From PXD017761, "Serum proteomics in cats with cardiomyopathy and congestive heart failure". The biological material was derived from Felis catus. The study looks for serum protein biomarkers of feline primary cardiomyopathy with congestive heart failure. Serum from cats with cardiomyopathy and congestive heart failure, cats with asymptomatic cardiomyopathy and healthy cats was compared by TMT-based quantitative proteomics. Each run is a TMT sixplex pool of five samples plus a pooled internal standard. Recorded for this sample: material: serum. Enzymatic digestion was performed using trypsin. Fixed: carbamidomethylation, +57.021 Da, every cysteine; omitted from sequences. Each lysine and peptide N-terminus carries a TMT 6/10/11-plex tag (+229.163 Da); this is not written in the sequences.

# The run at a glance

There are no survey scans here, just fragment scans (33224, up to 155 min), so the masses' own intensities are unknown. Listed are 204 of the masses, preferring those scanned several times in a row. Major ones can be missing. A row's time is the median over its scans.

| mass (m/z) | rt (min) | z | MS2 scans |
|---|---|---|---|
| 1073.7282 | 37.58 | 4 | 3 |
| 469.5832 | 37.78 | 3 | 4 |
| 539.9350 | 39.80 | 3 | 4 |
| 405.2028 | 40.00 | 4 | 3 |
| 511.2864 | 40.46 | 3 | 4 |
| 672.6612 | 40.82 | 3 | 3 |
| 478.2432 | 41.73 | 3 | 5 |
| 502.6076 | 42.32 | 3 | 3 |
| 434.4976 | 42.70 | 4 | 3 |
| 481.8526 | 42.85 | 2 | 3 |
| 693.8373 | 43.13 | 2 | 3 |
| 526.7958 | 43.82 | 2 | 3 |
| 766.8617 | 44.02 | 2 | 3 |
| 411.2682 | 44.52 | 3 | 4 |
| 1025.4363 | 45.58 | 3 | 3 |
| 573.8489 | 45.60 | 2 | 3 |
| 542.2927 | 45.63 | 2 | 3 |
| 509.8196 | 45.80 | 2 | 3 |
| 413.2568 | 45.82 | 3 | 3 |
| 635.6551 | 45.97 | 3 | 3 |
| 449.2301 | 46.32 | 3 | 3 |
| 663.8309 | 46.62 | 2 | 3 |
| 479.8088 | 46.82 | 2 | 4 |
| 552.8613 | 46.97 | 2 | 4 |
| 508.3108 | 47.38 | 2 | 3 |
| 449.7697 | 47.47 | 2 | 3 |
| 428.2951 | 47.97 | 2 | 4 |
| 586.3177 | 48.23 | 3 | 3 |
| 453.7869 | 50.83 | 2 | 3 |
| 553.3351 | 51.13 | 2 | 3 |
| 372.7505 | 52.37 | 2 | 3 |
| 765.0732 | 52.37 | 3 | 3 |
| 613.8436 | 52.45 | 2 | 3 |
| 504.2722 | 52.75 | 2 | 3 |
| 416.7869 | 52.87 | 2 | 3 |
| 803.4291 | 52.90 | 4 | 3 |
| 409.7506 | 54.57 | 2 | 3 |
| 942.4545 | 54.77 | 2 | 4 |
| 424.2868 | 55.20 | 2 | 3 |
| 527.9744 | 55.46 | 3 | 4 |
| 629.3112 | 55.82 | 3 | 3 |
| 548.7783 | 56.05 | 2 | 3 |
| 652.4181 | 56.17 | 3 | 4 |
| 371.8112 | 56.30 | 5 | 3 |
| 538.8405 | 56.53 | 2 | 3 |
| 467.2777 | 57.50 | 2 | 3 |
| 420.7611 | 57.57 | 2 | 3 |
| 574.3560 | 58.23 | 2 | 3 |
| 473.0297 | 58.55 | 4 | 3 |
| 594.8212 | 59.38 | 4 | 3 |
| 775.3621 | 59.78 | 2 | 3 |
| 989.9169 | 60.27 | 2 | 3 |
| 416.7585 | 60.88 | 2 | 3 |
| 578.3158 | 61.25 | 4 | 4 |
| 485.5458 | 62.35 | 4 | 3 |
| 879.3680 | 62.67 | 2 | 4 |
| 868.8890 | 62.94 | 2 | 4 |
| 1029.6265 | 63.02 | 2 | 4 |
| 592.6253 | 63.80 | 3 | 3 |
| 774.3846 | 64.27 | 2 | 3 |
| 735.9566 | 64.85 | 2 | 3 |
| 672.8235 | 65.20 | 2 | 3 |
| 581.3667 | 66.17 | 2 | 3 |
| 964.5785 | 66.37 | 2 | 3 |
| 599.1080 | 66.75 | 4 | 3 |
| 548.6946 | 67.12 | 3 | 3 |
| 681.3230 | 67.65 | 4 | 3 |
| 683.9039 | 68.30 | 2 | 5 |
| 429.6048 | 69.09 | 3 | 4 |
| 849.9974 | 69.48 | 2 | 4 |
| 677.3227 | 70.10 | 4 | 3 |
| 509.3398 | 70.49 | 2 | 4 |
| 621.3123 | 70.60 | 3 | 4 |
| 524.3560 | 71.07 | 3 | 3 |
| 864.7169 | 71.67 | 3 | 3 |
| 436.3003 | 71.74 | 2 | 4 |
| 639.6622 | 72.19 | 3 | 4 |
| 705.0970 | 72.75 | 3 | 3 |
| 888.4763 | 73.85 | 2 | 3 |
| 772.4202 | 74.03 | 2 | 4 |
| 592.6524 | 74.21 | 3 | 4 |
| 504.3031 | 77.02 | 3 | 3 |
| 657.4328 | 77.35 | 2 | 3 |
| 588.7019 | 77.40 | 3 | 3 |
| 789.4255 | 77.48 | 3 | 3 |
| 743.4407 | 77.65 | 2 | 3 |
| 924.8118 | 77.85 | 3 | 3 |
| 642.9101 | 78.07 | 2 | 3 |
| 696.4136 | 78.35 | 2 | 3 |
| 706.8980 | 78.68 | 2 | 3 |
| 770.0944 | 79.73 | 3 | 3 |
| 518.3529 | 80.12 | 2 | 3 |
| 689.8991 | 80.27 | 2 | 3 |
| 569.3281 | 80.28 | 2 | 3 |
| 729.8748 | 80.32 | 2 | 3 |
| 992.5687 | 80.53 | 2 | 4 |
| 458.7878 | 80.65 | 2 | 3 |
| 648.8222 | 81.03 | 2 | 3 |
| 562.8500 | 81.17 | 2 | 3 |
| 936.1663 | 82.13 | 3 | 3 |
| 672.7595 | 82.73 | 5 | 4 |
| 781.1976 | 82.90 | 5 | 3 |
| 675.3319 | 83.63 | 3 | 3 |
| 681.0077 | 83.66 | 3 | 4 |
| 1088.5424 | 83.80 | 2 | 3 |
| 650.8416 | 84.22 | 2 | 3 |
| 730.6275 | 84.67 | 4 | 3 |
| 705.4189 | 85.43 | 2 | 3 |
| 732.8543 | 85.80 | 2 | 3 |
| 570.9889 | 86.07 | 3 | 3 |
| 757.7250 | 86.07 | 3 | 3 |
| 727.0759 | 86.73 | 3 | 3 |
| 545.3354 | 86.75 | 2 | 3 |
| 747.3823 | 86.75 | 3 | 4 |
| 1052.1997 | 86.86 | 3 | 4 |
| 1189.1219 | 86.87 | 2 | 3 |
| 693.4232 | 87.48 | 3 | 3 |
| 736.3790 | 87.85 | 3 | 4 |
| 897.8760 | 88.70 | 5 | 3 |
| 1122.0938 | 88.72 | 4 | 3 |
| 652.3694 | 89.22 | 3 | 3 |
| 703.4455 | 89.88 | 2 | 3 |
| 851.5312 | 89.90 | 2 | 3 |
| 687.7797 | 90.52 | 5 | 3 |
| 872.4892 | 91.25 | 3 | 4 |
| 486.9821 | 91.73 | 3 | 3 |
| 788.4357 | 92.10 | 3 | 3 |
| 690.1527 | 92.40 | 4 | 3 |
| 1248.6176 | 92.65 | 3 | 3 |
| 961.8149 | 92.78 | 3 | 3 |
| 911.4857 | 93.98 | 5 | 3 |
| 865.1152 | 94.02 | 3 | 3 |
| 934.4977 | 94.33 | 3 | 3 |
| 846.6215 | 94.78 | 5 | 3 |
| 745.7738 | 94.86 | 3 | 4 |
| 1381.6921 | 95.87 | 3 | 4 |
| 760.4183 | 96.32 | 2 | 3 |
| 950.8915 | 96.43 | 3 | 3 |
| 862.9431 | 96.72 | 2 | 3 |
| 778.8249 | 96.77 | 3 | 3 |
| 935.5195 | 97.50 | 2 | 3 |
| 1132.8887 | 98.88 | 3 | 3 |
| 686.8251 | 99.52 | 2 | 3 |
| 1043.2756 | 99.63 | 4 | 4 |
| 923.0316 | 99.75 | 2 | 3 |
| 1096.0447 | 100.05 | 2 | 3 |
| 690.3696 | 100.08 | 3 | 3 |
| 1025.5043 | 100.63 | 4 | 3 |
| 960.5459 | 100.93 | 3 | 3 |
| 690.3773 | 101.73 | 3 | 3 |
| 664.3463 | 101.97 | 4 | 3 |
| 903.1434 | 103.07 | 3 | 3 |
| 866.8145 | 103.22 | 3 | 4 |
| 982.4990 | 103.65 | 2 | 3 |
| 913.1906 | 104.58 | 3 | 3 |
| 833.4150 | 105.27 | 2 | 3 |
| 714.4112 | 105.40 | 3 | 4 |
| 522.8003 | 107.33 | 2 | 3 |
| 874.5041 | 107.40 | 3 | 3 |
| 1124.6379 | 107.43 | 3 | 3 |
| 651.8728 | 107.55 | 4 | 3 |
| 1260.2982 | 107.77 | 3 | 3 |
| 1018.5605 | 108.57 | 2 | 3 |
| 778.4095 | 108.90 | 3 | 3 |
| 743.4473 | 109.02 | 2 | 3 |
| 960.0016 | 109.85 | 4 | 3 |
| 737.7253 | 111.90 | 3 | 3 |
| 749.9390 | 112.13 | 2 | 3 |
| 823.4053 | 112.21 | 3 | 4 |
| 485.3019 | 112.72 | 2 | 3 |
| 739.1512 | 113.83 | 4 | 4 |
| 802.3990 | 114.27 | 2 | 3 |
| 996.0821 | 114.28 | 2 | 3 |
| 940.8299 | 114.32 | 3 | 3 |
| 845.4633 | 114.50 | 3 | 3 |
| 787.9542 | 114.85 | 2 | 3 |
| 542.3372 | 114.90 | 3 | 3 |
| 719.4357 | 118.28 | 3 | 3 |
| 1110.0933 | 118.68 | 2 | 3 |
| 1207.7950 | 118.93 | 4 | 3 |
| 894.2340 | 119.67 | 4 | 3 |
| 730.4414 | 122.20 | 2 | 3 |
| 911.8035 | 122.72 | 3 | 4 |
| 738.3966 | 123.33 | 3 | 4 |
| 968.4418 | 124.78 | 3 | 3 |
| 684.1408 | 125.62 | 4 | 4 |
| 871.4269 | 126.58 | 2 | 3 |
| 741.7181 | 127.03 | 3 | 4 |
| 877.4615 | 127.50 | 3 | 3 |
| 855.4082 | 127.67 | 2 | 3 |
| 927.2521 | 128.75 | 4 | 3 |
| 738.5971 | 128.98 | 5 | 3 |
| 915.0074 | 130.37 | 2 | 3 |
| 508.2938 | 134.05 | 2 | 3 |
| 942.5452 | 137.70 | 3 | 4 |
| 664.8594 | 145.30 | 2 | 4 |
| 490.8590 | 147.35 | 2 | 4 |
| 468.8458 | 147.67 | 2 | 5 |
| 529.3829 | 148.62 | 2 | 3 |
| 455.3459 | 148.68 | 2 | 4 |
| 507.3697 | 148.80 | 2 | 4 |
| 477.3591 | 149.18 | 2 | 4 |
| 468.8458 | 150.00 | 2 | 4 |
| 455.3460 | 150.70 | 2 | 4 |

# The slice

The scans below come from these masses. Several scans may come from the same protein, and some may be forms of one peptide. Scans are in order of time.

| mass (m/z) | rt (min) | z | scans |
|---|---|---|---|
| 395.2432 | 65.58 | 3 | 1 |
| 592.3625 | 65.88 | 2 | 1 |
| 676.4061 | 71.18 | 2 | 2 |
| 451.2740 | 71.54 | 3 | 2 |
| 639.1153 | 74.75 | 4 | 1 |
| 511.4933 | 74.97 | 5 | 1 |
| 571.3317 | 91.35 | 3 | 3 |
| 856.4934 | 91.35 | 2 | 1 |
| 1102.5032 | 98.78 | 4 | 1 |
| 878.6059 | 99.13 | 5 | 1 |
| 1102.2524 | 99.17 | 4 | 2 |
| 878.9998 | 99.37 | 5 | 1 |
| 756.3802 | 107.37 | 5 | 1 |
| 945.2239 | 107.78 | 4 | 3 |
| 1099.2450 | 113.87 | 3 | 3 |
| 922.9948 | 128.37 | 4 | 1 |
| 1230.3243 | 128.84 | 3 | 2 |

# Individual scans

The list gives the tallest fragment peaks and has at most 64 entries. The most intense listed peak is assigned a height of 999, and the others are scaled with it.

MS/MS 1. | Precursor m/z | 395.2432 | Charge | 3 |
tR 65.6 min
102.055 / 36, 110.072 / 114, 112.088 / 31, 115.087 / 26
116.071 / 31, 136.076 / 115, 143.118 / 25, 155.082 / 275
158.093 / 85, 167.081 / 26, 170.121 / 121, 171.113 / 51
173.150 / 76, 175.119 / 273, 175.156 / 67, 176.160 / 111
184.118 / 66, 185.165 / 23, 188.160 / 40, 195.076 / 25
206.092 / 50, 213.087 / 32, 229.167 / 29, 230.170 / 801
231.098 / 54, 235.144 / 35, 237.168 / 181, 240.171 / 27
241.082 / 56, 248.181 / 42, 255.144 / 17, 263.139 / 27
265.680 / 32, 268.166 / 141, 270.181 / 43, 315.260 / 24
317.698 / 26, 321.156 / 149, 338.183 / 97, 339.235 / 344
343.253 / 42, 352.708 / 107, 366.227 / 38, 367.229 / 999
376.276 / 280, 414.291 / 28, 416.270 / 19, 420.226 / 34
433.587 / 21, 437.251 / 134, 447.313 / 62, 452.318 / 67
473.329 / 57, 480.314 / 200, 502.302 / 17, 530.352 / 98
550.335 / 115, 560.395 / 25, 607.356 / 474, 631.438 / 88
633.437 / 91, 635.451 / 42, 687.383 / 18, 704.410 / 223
Peak assignments: 175.119 y1+, 338.183 y2+, 437.251 y3+, 550.335 y4+, 607.356 y5+, 704.410 y6+, 352.708 y6++, 367.229 b1+, 184.118 b1++, 480.314 b2+, 317.698 b4++, 158.093 y1-NH3+, 321.156 y2-NH3+, 420.226 y3-NH3+, 687.383 y6-NH3+, 339.235 a1+, 452.318 a2+, 143.118 int GL-CO, 155.082 int PG, 171.113 int GL, 235.144 int VY-CO, 263.139 int VY, 268.166 int IPG, 270.181 int GLV, 110.072 imm. H, 112.088 imm. R-NH3, 136.076 imm. Y, 230.170 tag ion
Suggested sequence: HIPGLVYR, probability 99%
From: Alpha-2-HS-glycoprotein (AHSG, A0ABI7YYG7)

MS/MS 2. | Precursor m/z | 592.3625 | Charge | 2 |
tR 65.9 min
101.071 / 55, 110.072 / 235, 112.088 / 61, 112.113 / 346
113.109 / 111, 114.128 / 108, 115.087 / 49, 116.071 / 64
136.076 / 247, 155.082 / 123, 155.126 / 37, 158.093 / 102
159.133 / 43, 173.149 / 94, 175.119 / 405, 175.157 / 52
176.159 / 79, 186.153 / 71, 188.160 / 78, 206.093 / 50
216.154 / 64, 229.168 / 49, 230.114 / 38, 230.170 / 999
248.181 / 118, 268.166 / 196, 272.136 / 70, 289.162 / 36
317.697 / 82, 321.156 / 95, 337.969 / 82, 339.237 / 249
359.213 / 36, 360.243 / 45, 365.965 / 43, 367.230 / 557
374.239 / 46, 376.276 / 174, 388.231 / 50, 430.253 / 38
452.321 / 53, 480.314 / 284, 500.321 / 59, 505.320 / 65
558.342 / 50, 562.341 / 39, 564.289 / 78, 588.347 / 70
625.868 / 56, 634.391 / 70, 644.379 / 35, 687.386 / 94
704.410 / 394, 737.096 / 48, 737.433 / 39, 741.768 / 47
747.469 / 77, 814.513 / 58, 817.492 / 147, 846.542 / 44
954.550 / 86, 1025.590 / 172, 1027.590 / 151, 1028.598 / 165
Same neutral mass as scan 1, at another charge and at about the same time. The peaks in common include that scan's b1+, b2+, b4++, y1+ and y6+.
Peak assignments: 175.119 y1+, 704.410 y6+, 817.492 y7+, 367.230 b1+, 480.314 b2+, 634.391 b4+, 317.697 b4++, 747.469 b5+, 374.239 b5++, 846.542 b6+, 158.093 y1-NH3+, 321.156 y2-NH3+, 687.386 y6-NH3+, 339.237 a1+, 452.321 a2+, 155.082 int PG, 268.166 int IPG, 110.072 imm. H, 112.088 imm. R-NH3, 136.076 imm. Y, 230.170 tag ion
Suggested sequence: HIPGLVYR, probability 99%
From: Alpha-2-HS-glycoprotein (AHSG, A0ABI7YYG7)

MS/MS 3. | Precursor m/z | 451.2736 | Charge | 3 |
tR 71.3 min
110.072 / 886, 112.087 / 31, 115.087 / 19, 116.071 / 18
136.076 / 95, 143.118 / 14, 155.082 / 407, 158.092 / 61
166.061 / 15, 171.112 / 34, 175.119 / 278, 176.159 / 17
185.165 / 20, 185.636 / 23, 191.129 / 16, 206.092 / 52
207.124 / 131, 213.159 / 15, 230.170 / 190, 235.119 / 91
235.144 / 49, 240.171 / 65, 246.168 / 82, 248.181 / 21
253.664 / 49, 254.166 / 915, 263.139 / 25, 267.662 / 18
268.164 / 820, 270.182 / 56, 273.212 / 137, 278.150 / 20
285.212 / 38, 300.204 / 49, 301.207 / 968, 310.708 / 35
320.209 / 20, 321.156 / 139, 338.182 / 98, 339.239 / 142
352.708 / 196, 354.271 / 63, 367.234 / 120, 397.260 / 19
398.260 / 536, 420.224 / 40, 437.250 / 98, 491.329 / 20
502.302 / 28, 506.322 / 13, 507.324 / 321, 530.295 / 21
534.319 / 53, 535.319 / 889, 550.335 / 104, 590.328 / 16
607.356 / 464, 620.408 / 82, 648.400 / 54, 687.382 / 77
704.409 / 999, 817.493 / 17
Against scan 2, this peptide measures about 168.09 Da heavier. The peaks in common include that scan's y1+, y6+ and y7+. Shifted by that mass: scan 2's b1+ to 535.319 (b3+ here), b2+ to 648.400 (b4+ here).
Peak assignments: 175.119 y1+, 338.182 y2+, 437.250 y3+, 550.335 y4+, 607.356 y5+, 704.409 y6+, 352.708 y6++, 817.493 y7+, 301.207 b1+, 398.260 b2+, 535.319 b3+, 268.164 b3++, 648.400 b4+, 158.092 y1-NH3+, 321.156 y2-NH3+, 420.224 y3-NH3+, 590.328 y5-NH3+, 687.382 y6-NH3+, 273.212 a1+, 507.324 a3+, 620.408 a4+, 143.118 int GL-CO, 155.082 int PG, 171.112 int GL, 185.165 int LV-CO, 207.124 int PH-CO, 213.159 int LV, 235.119 int PH, 235.144 int VY-CO, 263.139 int VY, 270.182 int GLV, 367.234 int PGLV, 530.295 int PGLVY, 110.072 imm. H, 112.087 imm. R-NH3, 136.076 imm. Y, 230.170 tag ion
Suggested sequence: APHIPGLVYR, probability 99%
From: Alpha-2-HS-glycoprotein (AHSG, A0ABI7YYG7)

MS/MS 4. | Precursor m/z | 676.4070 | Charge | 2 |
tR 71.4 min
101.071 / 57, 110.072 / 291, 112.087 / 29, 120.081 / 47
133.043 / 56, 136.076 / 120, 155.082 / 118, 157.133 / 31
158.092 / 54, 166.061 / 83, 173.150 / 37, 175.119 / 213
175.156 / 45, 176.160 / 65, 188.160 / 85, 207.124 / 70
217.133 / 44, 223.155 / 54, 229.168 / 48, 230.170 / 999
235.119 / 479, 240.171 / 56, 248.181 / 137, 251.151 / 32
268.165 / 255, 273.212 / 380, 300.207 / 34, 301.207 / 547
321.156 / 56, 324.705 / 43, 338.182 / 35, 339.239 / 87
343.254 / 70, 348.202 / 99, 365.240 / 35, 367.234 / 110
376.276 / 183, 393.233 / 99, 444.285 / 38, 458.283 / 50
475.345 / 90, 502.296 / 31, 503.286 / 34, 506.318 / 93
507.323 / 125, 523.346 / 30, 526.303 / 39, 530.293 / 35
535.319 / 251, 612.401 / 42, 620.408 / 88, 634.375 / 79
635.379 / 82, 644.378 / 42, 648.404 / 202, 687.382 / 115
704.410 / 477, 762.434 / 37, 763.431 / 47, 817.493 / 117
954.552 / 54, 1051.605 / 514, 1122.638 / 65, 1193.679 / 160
Same neutral mass as scan 3, in a different charge state and at about the same time. Shared peaks include scan 3's b1+, b3+, b4+, y1+, y2+, y6+ and y7+.
Peak assignments: 175.119 y1+, 338.182 y2+, 704.410 y6+, 817.493 y7+, 954.552 y8+, 1051.605 y9+, 526.303 y9++, 301.207 b1+, 535.319 b3+, 648.404 b4+, 458.283 b7++, 158.092 y1-NH3+, 321.156 y2-NH3+, 687.382 y6-NH3+, 273.212 a1+, 507.323 a3+, 620.408 a4+, 155.082 int PG, 207.124 int PH-CO, 223.155 int HI-CO, 235.119 int PH, 251.151 int HI, 268.165 int IPG, 348.202 int PHI, 367.234 int PGLV, 110.072 imm. H, 112.087 imm. R-NH3, 136.076 imm. Y, 230.170 tag ion
Suggested sequence: APHIPGLVYR, probability 99%
From: Alpha-2-HS-glycoprotein (AHSG, A0ABI7YYG7)

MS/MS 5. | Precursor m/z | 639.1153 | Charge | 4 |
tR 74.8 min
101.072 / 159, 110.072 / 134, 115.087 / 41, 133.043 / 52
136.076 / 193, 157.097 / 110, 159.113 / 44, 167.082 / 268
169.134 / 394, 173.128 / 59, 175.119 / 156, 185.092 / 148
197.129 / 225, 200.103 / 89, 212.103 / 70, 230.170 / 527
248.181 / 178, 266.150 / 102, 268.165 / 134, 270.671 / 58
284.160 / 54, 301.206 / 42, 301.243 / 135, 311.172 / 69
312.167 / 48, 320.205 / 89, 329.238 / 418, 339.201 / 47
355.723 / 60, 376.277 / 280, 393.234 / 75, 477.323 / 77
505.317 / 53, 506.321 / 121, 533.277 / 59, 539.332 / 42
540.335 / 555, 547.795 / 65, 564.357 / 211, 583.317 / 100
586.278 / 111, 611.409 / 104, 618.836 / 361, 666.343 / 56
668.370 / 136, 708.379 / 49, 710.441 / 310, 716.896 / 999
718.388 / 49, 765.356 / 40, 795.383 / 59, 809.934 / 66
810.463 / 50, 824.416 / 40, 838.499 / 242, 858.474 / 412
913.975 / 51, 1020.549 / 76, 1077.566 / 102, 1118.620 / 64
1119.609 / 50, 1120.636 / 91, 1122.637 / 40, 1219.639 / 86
Peak assignments: 175.119 y1+, 586.278 y5+, 547.795 y10++, 583.317 y11++, 618.836 y12++, 668.370 y13++, 716.896 y14++, 858.474 y17++, 329.238 b1+, 540.335 b3+, 710.441 b5+, 838.499 b6+, 312.167 y3-NH3+, 824.416 y7-NH3+, 1020.549 y9-NH3+, 1077.566 y10-NH3+, 1219.639 y12-NH3+, 708.379 y14-NH3++, 301.243 a1+, 157.097 int PS-CO, 167.082 int PS-H2O, 169.134 int VP-CO, 185.092 int PS, 197.129 int VP, 200.103 int AQ, 212.103 int PN, 266.150 int PSV-H2O, 268.165 int PVA, 284.160 int PSV, 311.172 int PNV, 339.201 int PVAA, 101.072 imm. Q, 133.043 imm. C(cam), 230.170 tag ion
Suggested sequence: VPNVAQPSVPVAAGPVVRPCPGR, probability 99%
From: Alpha-2-HS-glycoprotein (AHSG, A0ABI7YYG7)

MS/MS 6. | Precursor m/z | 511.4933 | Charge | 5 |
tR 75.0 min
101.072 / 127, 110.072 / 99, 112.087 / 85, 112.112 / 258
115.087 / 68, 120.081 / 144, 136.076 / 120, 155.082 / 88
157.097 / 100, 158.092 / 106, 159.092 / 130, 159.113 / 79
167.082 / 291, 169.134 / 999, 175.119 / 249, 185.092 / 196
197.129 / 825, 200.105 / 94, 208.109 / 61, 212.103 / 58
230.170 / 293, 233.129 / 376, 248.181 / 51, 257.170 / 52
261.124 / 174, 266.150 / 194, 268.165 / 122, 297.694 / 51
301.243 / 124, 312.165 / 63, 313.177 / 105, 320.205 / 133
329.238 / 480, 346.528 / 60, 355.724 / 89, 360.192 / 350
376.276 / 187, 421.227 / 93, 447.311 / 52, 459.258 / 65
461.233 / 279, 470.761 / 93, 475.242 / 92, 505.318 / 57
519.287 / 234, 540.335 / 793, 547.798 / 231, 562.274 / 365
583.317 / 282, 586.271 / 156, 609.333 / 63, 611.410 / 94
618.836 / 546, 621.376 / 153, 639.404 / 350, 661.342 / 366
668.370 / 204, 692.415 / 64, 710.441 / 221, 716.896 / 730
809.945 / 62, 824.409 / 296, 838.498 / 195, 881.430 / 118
Same neutral mass as scan 5, at another charge and at about the same time. Recurring here: scan 5's b6+, y1+, y5+, y10++, y11++, y12++, y13++ and y14++.
Peak assignments: 175.119 y1+, 586.271 y5+, 421.227 y7++, 470.761 y8++, 519.287 y9++, 346.528 y9+++, 547.798 y10++, 583.317 y11++, 618.836 y12++, 668.370 y13++, 716.896 y14++, 809.945 y16++, 329.238 b1+, 540.335 b3+, 639.404 b4+, 710.441 b5+, 838.498 b6+, 158.092 y1-NH3+, 312.165 y3-NH3+, 301.243 a1+, 611.410 a4+, 155.082 int GP, 157.097 int PS-CO, 167.082 int PS-H2O, 169.134 int VP-CO, 185.092 int PS, 197.129 int VP, 212.103 int PN, 268.165 int PVA, 101.072 imm. Q, 112.087 imm. R-NH3, 230.170 tag ion
Suggested sequence: VPNVAQPSVPVAAGPVVRPCPGR, probability 99%
From: Alpha-2-HS-glycoprotein (AHSG, A0ABI7YYG7)

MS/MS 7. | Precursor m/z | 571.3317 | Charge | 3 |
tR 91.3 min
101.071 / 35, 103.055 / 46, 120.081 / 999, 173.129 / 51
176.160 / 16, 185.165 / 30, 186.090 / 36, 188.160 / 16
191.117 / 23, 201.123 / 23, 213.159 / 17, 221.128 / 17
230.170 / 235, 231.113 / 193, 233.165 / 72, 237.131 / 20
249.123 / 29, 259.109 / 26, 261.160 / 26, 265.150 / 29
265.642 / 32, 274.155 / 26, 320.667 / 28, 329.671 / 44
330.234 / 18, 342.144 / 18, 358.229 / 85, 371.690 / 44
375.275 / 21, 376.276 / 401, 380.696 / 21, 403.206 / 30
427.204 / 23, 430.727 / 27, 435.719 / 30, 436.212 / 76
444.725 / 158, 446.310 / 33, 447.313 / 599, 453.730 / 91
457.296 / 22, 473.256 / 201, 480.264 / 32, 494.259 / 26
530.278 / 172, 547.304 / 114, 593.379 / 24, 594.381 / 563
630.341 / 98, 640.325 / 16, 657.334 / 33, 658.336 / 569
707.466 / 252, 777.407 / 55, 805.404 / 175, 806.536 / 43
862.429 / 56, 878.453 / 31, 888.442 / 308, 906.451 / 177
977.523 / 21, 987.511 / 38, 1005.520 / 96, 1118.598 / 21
Peak assignments: 376.276 y1+, 447.313 y2+, 594.381 y3+, 707.466 y4+, 806.536 y5+, 358.229 b1+, 473.256 b2+, 530.278 b3+, 658.336 b4+, 805.404 b5+, 906.451 b6+, 1005.520 b7+, 1118.598 b8+, 640.325 b4-H2O+, 888.442 b6-H2O+, 987.511 b7-H2O+, 330.234 a1+, 630.341 a4+, 777.407 a5+, 878.453 a6+, 977.523 a7+, 173.129 int TV-CO, 185.165 int VL-CO, 201.123 int TV, 213.159 int VL, 221.128 int FT-CO, 231.113 int FT-H2O, 233.165 int LF-CO, 249.123 int FT, 261.160 int LF, 101.071 imm. Q, 120.081 imm. F, 230.170 tag ion
Suggested sequence: QDGQFTVLFAK, probability 99%
From: Alpha-2-HS-glycoprotein (AHSG, A0ABI7YYG7)

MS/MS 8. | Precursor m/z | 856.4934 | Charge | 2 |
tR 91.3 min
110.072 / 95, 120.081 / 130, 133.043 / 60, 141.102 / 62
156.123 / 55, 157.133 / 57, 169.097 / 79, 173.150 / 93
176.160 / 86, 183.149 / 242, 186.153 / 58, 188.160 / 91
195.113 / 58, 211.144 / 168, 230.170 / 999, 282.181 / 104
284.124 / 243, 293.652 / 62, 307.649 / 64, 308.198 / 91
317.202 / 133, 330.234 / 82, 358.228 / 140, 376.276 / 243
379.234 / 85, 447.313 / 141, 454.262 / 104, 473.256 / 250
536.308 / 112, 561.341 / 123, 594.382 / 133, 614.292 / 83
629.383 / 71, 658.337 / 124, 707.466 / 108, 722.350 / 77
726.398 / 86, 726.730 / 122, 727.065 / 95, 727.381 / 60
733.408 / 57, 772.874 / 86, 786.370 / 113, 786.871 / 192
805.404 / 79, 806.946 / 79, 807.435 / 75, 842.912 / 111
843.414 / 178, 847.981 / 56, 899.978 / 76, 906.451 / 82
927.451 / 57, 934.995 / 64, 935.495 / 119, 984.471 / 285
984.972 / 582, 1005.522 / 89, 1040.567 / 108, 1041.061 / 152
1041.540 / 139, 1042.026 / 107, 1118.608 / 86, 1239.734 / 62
Same neutral mass as scan 7, at another charge and at about the same time. Shared peaks include scan 7's b5+, b6+, b7+, b8+, y1+, y2+, y3+ and y4+.
Peak assignments: 376.276 y1+, 447.313 y2+, 594.382 y3+, 707.466 y4+, 1239.734 y9+, 358.228 b1+, 473.256 b2+, 658.337 b4+, 805.404 b5+, 906.451 b6+, 1005.522 b7+, 1118.608 b8+, 330.234 a1+, 847.981 precursor-NH3++, 120.081 imm. F, 230.170 tag ion
Suggested sequence: QDGQFTVLFAK, probability 99%
From: Alpha-2-HS-glycoprotein (AHSG, A0ABI7YYG7)

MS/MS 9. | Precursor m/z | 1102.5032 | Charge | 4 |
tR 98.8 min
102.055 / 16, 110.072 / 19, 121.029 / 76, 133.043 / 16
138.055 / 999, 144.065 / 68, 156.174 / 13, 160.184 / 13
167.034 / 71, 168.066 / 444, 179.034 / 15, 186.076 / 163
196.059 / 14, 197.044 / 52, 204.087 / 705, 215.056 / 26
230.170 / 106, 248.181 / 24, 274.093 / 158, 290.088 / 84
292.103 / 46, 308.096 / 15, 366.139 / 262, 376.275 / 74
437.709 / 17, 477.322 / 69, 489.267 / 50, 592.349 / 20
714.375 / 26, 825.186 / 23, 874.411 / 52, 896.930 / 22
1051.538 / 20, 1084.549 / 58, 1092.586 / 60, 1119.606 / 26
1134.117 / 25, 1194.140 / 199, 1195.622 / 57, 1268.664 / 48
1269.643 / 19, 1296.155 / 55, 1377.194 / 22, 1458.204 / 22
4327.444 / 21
Peak assignments: 376.275 y1+, 477.322 y2+, 592.349 y3+, 489.267 b2+, 714.375 b4+, 874.411 b5+, 1084.549 b7+, 1268.664 b9+, 138.055 ox HexNAc fragment, 144.065 ox HexNAc fragment, 168.066 ox HexNAc-2H2O, 186.076 ox HexNAc-H2O, 204.087 ox HexNAc, 274.093 ox NeuAc-H2O, 290.088 ox NeuGc-H2O, 292.103 ox NeuAc, 308.096 ox NeuGc, 366.139 ox HexHexNAc, 1092.586 Y0++, 1194.140 Y1++, 133.043 imm. C(cam), 230.170 tag ion
Suggested sequence: VCPQCPLLAPLN[+2220.7674]DTK isolated at M+2, probability 90%
From: Alpha-2-HS-glycoprotein (AHSG, A0ABI7YYG7)

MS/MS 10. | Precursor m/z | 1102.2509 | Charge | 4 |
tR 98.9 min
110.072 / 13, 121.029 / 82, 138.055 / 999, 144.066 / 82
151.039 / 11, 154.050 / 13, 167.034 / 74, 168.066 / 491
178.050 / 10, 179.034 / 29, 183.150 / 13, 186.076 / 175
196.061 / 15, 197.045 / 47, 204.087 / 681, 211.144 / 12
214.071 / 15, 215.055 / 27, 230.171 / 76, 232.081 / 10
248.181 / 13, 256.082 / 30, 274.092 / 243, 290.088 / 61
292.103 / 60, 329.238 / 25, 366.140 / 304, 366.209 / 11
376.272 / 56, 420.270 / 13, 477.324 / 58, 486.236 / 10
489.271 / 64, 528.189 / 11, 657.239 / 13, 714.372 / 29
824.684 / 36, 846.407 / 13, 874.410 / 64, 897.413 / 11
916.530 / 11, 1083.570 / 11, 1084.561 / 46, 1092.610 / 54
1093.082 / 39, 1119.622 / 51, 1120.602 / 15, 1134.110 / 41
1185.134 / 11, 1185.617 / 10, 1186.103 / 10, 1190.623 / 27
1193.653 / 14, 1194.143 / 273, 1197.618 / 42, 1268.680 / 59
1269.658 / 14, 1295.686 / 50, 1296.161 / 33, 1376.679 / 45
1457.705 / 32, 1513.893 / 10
Peak assignments: 376.272 y1+, 477.324 y2+, 916.530 y6+, 329.238 b1+, 489.271 b2+, 714.372 b4+, 874.410 b5+, 1084.561 b7+, 1197.618 b8+, 1268.680 b9+, 138.055 ox HexNAc fragment, 144.066 ox HexNAc fragment, 168.066 ox HexNAc-2H2O, 186.076 ox HexNAc-H2O, 204.087 ox HexNAc, 274.092 ox NeuAc-H2O, 292.103 ox NeuAc, 366.140 ox HexHexNAc, 528.189 ox Hex2HexNAc, 657.239 ox HexHexNAcNeuAc, 1092.610 Y0++, 1194.143 Y1++, 1295.686 Y2++, 1376.679 Y3++, 1457.705 Y4++, 183.150 int PL-CO, 211.144 int PL, 230.171 tag ion
Suggested sequence: VCPQCPLLAPLNDTK with an N-glycan of about 2222 Da, composition not settled, probability 90%
From: Alpha-2-HS-glycoprotein (AHSG, A0ABI7YYG7)

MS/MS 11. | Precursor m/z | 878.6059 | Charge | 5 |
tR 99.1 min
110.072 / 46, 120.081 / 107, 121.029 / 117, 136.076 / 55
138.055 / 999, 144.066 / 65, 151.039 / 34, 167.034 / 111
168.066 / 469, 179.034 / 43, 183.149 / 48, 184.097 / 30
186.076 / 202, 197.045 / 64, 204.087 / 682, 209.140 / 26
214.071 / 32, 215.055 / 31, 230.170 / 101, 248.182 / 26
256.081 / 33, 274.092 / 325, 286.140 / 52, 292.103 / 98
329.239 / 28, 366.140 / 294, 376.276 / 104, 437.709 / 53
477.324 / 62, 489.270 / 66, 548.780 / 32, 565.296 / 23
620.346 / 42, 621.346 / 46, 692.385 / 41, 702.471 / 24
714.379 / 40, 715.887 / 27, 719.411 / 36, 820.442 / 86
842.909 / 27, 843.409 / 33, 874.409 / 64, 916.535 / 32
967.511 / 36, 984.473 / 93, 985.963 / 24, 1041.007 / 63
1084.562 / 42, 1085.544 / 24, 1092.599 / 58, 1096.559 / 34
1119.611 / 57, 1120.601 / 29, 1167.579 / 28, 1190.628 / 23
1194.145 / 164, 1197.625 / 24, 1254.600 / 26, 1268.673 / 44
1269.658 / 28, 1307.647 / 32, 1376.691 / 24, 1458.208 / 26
Peak assignments: 376.276 y1+, 477.324 y2+, 916.535 y6+, 329.239 b1+, 489.270 b2+, 714.379 b4+, 874.409 b5+, 1084.562 b7+, 1197.625 b8+, 1268.673 b9+, 138.055 ox HexNAc fragment, 144.066 ox HexNAc fragment, 168.066 ox HexNAc-2H2O, 186.076 ox HexNAc-H2O, 204.087 ox HexNAc, 274.092 ox NeuAc-H2O, 292.103 ox NeuAc, 366.140 ox HexHexNAc, 1092.599 Y0++, 1194.145 Y1++, 1376.691 Y3++, 230.170 tag ion
Suggested sequence: VCPQCPLLAPLNDTK, glycosylated (about 2205 Da of glycan, composition uncertain), probability 90%
From: Alpha-2-HS-glycoprotein (AHSG, A0ABI7YYG7)

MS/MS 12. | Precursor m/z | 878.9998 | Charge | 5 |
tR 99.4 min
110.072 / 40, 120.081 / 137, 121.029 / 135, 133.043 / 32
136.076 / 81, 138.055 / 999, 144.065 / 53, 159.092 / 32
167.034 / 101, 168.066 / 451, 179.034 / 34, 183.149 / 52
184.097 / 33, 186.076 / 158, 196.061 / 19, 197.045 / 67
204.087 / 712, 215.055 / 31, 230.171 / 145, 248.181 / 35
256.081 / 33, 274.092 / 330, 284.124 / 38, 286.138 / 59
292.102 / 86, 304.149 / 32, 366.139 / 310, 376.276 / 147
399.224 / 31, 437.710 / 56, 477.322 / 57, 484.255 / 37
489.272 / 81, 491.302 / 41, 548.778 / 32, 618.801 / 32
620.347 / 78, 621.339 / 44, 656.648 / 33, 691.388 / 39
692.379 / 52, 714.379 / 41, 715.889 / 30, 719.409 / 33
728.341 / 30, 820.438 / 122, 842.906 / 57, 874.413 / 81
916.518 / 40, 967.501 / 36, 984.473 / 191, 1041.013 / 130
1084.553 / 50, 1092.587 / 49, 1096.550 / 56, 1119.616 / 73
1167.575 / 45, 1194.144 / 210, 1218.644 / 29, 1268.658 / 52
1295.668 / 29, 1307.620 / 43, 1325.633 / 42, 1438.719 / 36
Peak assignments: 376.276 y1+, 477.322 y2+, 916.518 y6+, 489.272 b2+, 714.379 b4+, 874.413 b5+, 1084.553 b7+, 1268.658 b9+, 138.055 ox HexNAc fragment, 144.065 ox HexNAc fragment, 168.066 ox HexNAc-2H2O, 186.076 ox HexNAc-H2O, 204.087 ox HexNAc, 274.092 ox NeuAc-H2O, 292.102 ox NeuAc, 366.139 ox HexHexNAc, 1092.587 Y0++, 1194.144 Y1++, 1295.668 Y2++, 484.255 int CPLL, 133.043 imm. C(cam), 230.171 tag ion
Suggested sequence: VCPQCPLLAPLN[+2204.7724]DTK isolated at M+2, probability 90%
From: Alpha-2-HS-glycoprotein (AHSG, A0ABI7YYG7)

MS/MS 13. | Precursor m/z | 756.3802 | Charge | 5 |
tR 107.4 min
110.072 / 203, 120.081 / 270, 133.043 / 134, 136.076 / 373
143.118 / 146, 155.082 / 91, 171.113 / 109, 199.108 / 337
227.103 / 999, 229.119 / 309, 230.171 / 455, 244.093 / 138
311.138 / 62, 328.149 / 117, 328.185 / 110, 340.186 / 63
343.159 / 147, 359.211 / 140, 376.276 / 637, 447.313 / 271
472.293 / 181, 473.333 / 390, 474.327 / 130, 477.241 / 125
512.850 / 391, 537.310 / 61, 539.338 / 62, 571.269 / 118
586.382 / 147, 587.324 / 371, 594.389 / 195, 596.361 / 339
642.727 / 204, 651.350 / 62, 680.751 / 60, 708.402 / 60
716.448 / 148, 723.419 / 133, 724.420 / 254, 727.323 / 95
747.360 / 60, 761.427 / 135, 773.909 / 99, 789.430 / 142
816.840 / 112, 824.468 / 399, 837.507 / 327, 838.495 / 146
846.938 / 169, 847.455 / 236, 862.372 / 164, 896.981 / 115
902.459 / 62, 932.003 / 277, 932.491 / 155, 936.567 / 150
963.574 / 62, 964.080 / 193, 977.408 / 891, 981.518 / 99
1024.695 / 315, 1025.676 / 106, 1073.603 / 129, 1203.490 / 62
Peak assignments: 376.276 y1+, 539.338 y2+, 596.361 y3+, 724.420 y4+, 837.507 y5+, 936.567 y6+, 537.310 y7++, 651.350 y9++, 789.430 y11++, 846.938 y12++, 932.003 y14++, 981.518 y15++, 1073.603 y17++, 359.211 b1+, 472.293 b2+, 587.324 b3+, 747.360 b4+, 862.372 b5+, 977.408 b6+, 1203.490 b8+, 328.149 int PET, 110.072 imm. H, 133.043 imm. C(cam), 136.076 imm. Y, 230.171 tag ion
Suggested sequence: ELDCDDPETEQAALVAVDYINNHVLQGYK, probability 99%
From: Alpha-2-HS-glycoprotein (AHSG, A0ABI7YYG7)

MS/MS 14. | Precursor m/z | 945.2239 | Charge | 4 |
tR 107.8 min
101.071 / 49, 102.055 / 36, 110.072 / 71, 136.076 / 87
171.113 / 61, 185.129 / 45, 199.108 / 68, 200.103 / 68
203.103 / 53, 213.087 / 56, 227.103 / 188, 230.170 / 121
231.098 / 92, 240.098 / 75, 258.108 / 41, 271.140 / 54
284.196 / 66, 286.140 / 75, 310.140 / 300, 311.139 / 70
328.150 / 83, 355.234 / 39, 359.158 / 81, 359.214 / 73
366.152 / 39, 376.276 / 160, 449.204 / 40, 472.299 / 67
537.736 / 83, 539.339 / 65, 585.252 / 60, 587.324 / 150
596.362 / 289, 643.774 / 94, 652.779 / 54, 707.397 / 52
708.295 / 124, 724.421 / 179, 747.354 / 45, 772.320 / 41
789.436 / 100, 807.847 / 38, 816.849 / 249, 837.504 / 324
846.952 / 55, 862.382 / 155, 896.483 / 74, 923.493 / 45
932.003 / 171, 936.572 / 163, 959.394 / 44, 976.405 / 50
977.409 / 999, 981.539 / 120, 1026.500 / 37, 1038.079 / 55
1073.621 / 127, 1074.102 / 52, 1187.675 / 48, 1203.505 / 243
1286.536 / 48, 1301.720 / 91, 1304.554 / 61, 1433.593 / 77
Same neutral mass as scan 13, at another charge and at about the same time. The peaks in common include that scan's y3+, y4+, y5+, y6+, y11++, y12++, y14++ and y15++.
Peak assignments: 376.276 y1+, 539.339 y2+, 596.362 y3+, 724.421 y4+, 837.504 y5+, 936.572 y6+, 1187.675 y8+, 1301.720 y9+, 789.436 y11++, 846.952 y12++, 896.483 y13++, 932.003 y14++, 981.539 y15++, 1038.079 y16++, 359.214 b1+, 472.299 b2+, 587.324 b3+, 747.354 b4+, 862.382 b5+, 977.409 b6+, 1203.505 b8+, 1304.554 b9+, 1433.593 b10+, 707.397 y4-NH3+, 923.493 y14-NH3++, 959.394 b6-H2O+, 1286.536 b9-H2O+, 171.113 int VA, 185.129 int AL, 199.108 int PE-CO, 200.103 int QA, 203.103 int ET-CO, 213.087 int DP, 227.103 int PE, 231.098 int ET, 240.098 int EQ-H2O, 258.108 int EQ, 271.140 int QAA, 284.196 int ALV, 286.140 int AVD, 310.140 int PET-H2O, 328.150 int PET, 355.234 int AALV, 359.158 int TEQ, 366.152 int NNH, 449.204 int AVDY, 585.252 int PETEQ, 101.071 imm. Q, 102.055 imm. E, 110.072 imm. H, 136.076 imm. Y, 230.170 tag ion
Suggested sequence: ELDCDDPETEQAALVAVDYINNHVLQGYK, probability 99%
From: Alpha-2-HS-glycoprotein (AHSG, A0ABI7YYG7)

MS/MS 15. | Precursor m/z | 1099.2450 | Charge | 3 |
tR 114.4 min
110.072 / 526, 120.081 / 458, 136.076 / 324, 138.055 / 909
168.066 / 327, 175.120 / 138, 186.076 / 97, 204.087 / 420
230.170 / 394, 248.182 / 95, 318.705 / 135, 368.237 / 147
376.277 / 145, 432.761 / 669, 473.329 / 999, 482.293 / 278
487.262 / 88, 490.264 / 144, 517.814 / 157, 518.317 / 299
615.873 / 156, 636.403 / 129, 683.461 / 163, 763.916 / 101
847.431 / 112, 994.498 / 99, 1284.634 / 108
Peak assignments: 175.120 y1+, 490.264 y4+, 636.403 b4+, 318.705 b4++, 368.237 b5++, 432.761 b6++, 482.293 b7++, 517.814 b8++, 615.873 b10-H2O++, 110.072 imm. H, 120.081 imm. F, 136.076 imm. Y, 230.170 tag ion
Suggested sequence: VVHAVEVALTAFNTQSN[+0.9840]GSYFQLVEVSR, probability 45%; alternatively VVHAVEVALTAFN[+0.9840]TQSNGSYFQLVEVSR, probability 25%; alternatively VVHAVEVALTAFNTQSNGSYFQ[+0.9840]LVEVSR, probability 5%; alternatively VVHAVEVALTAFNTQ[+0.9840]SNGSYFQLVEVSR, probability 5%
From: Alpha-2-HS-glycoprotein (AHSG, A0ABI7YYG7)

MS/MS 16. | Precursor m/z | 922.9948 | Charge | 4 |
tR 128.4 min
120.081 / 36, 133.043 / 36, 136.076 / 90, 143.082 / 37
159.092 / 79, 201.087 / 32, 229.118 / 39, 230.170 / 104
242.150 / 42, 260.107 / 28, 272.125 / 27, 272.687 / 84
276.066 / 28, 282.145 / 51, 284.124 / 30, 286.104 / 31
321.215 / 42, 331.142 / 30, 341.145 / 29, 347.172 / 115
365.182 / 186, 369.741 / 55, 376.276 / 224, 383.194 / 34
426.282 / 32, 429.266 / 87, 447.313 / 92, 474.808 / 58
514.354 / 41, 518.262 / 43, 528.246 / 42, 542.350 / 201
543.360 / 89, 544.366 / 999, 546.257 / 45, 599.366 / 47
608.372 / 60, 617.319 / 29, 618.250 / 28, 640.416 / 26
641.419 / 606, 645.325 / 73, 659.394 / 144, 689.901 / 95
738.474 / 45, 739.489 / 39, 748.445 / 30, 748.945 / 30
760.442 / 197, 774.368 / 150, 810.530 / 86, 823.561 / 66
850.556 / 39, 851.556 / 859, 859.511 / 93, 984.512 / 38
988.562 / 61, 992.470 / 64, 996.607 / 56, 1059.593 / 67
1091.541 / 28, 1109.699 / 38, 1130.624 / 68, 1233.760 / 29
Peak assignments: 376.276 y1+, 447.313 y2+, 544.366 y3+, 272.687 y3++, 659.394 y4+, 760.442 y5+, 859.511 y6+, 1059.593 y8+, 1130.624 y9+, 429.266 b2+, 542.350 b3+, 641.419 b4+, 738.474 b5+, 851.556 b6+, 514.354 a3+, 823.561 a6+, 143.082 int AA, 201.087 int AE, 229.118 int VE, 242.150 int QL, 260.107 int CV, 272.125 int AAE, 276.066 int DC, 282.145 int PPS, 284.124 int DPA, 331.142 int CVA, 383.194 int PPST, 546.257 int PPSTY, 645.325 int PPSTYV, 120.081 imm. F, 133.043 imm. C(cam), 136.076 imm. Y, 230.170 tag ion
Suggested sequence: AQLVPLPPSTYVEFAVAATDCVAAEVTDPAK, probability 99%
From: Alpha-2-HS-glycoprotein (AHSG, A0ABI7YYG7)

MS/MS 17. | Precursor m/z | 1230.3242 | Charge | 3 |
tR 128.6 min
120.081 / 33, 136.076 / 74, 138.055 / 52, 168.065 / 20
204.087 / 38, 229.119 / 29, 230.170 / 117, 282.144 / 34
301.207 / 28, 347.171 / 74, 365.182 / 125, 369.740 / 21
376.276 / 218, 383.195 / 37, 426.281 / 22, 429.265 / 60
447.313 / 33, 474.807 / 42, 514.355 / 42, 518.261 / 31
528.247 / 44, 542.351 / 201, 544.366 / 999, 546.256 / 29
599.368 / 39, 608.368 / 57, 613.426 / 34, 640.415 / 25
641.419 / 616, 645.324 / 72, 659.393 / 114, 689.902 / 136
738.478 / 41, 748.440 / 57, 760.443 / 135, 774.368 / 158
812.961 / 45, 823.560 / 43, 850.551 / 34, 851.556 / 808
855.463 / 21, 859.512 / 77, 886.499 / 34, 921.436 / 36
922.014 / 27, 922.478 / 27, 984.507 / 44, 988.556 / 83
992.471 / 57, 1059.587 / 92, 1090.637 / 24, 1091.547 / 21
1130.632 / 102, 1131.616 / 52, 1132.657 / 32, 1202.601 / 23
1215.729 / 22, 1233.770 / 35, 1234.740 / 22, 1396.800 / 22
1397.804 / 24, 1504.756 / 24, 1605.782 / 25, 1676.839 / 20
Same neutral mass as scan 16, at another charge and at about the same time. Recurring here: that scan's y1+, y2+, y3+, y4+, y5+, y6+, y8+ and y9+.
Peak assignments: 376.276 y1+, 447.313 y2+, 544.366 y3+, 659.393 y4+, 760.443 y5+, 859.512 y6+, 988.556 y7+, 1059.587 y8+, 1130.632 y9+, 1504.756 y12+, 1605.782 y13+, 1676.839 y14+, 301.207 b1+, 429.265 b2+, 542.351 b3+, 641.419 b4+, 738.478 b5+, 851.556 b6+, 1396.800 b11+, 1215.729 b10-H2O+, 514.355 a3+, 613.426 a4+, 823.560 a6+, 229.119 int VE, 282.144 int PPS, 383.195 int PPST, 546.256 int PPSTY, 645.324 int PPSTYV, 120.081 imm. F, 136.076 imm. Y, 230.170 tag ion, 1397.804 b11+ isotope
Suggested sequence: AQLVPLPPSTYVEFAVAATDCVAAEVTDPAK, probability 99%
From: Alpha-2-HS-glycoprotein (AHSG, A0ABI7YYG7)

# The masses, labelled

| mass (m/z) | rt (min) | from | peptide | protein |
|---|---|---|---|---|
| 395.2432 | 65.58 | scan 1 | HIPGLVYR | AHSG |
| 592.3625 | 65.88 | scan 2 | HIPGLVYR | AHSG |
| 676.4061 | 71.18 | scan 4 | APHIPGLVYR | AHSG |
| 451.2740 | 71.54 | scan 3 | APHIPGLVYR | AHSG |
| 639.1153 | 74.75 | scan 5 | VPNVAQPSVPVAAGPVVRPCPGR | AHSG |
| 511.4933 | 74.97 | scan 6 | VPNVAQPSVPVAAGPVVRPCPGR | AHSG |
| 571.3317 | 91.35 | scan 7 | QDGQFTVLFAK | AHSG |
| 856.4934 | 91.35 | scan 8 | QDGQFTVLFAK | AHSG |
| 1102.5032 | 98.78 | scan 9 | VCPQCPLLAPLN[+2220.7674]DTK isolated at M+2 | AHSG |
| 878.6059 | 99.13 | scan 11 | VCPQCPLLAPLNDTK carrying about 2205 Da of N-glycan of unsettled composition | AHSG |
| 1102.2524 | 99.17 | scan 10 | VCPQCPLLAPLNDTK with an N-glycan of about 2222 Da, composition not settled | AHSG |
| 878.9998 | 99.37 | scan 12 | VCPQCPLLAPLN[+2204.7724]DTK isolated at M+2 | AHSG |
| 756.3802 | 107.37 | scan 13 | ELDCDDPETEQAALVAVDYINNHVLQGYK | AHSG |
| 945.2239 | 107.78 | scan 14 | ELDCDDPETEQAALVAVDYINNHVLQGYK | AHSG |
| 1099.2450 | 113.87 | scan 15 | VVHAVEVALTAFNTQSN[+0.9840]GSYFQLVEVSR (uncertain) | AHSG |
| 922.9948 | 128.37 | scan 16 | AQLVPLPPSTYVEFAVAATDCVAAEVTDPAK | AHSG |
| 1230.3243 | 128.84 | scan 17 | AQLVPLPPSTYVEFAVAATDCVAAEVTDPAK | AHSG |

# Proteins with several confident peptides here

- Scans 1, 2, 3, 4, 5, 6, 7, 8, 9, 10, 11, 12, 13, 14, 15, 16 and 17: 8 peptides of Alpha-2-HS-glycoprotein (AHSG, A0ABI7YYG7). These scans cover residues 19-57, 121-131, 145-218 and 333-355 of its 361 residues.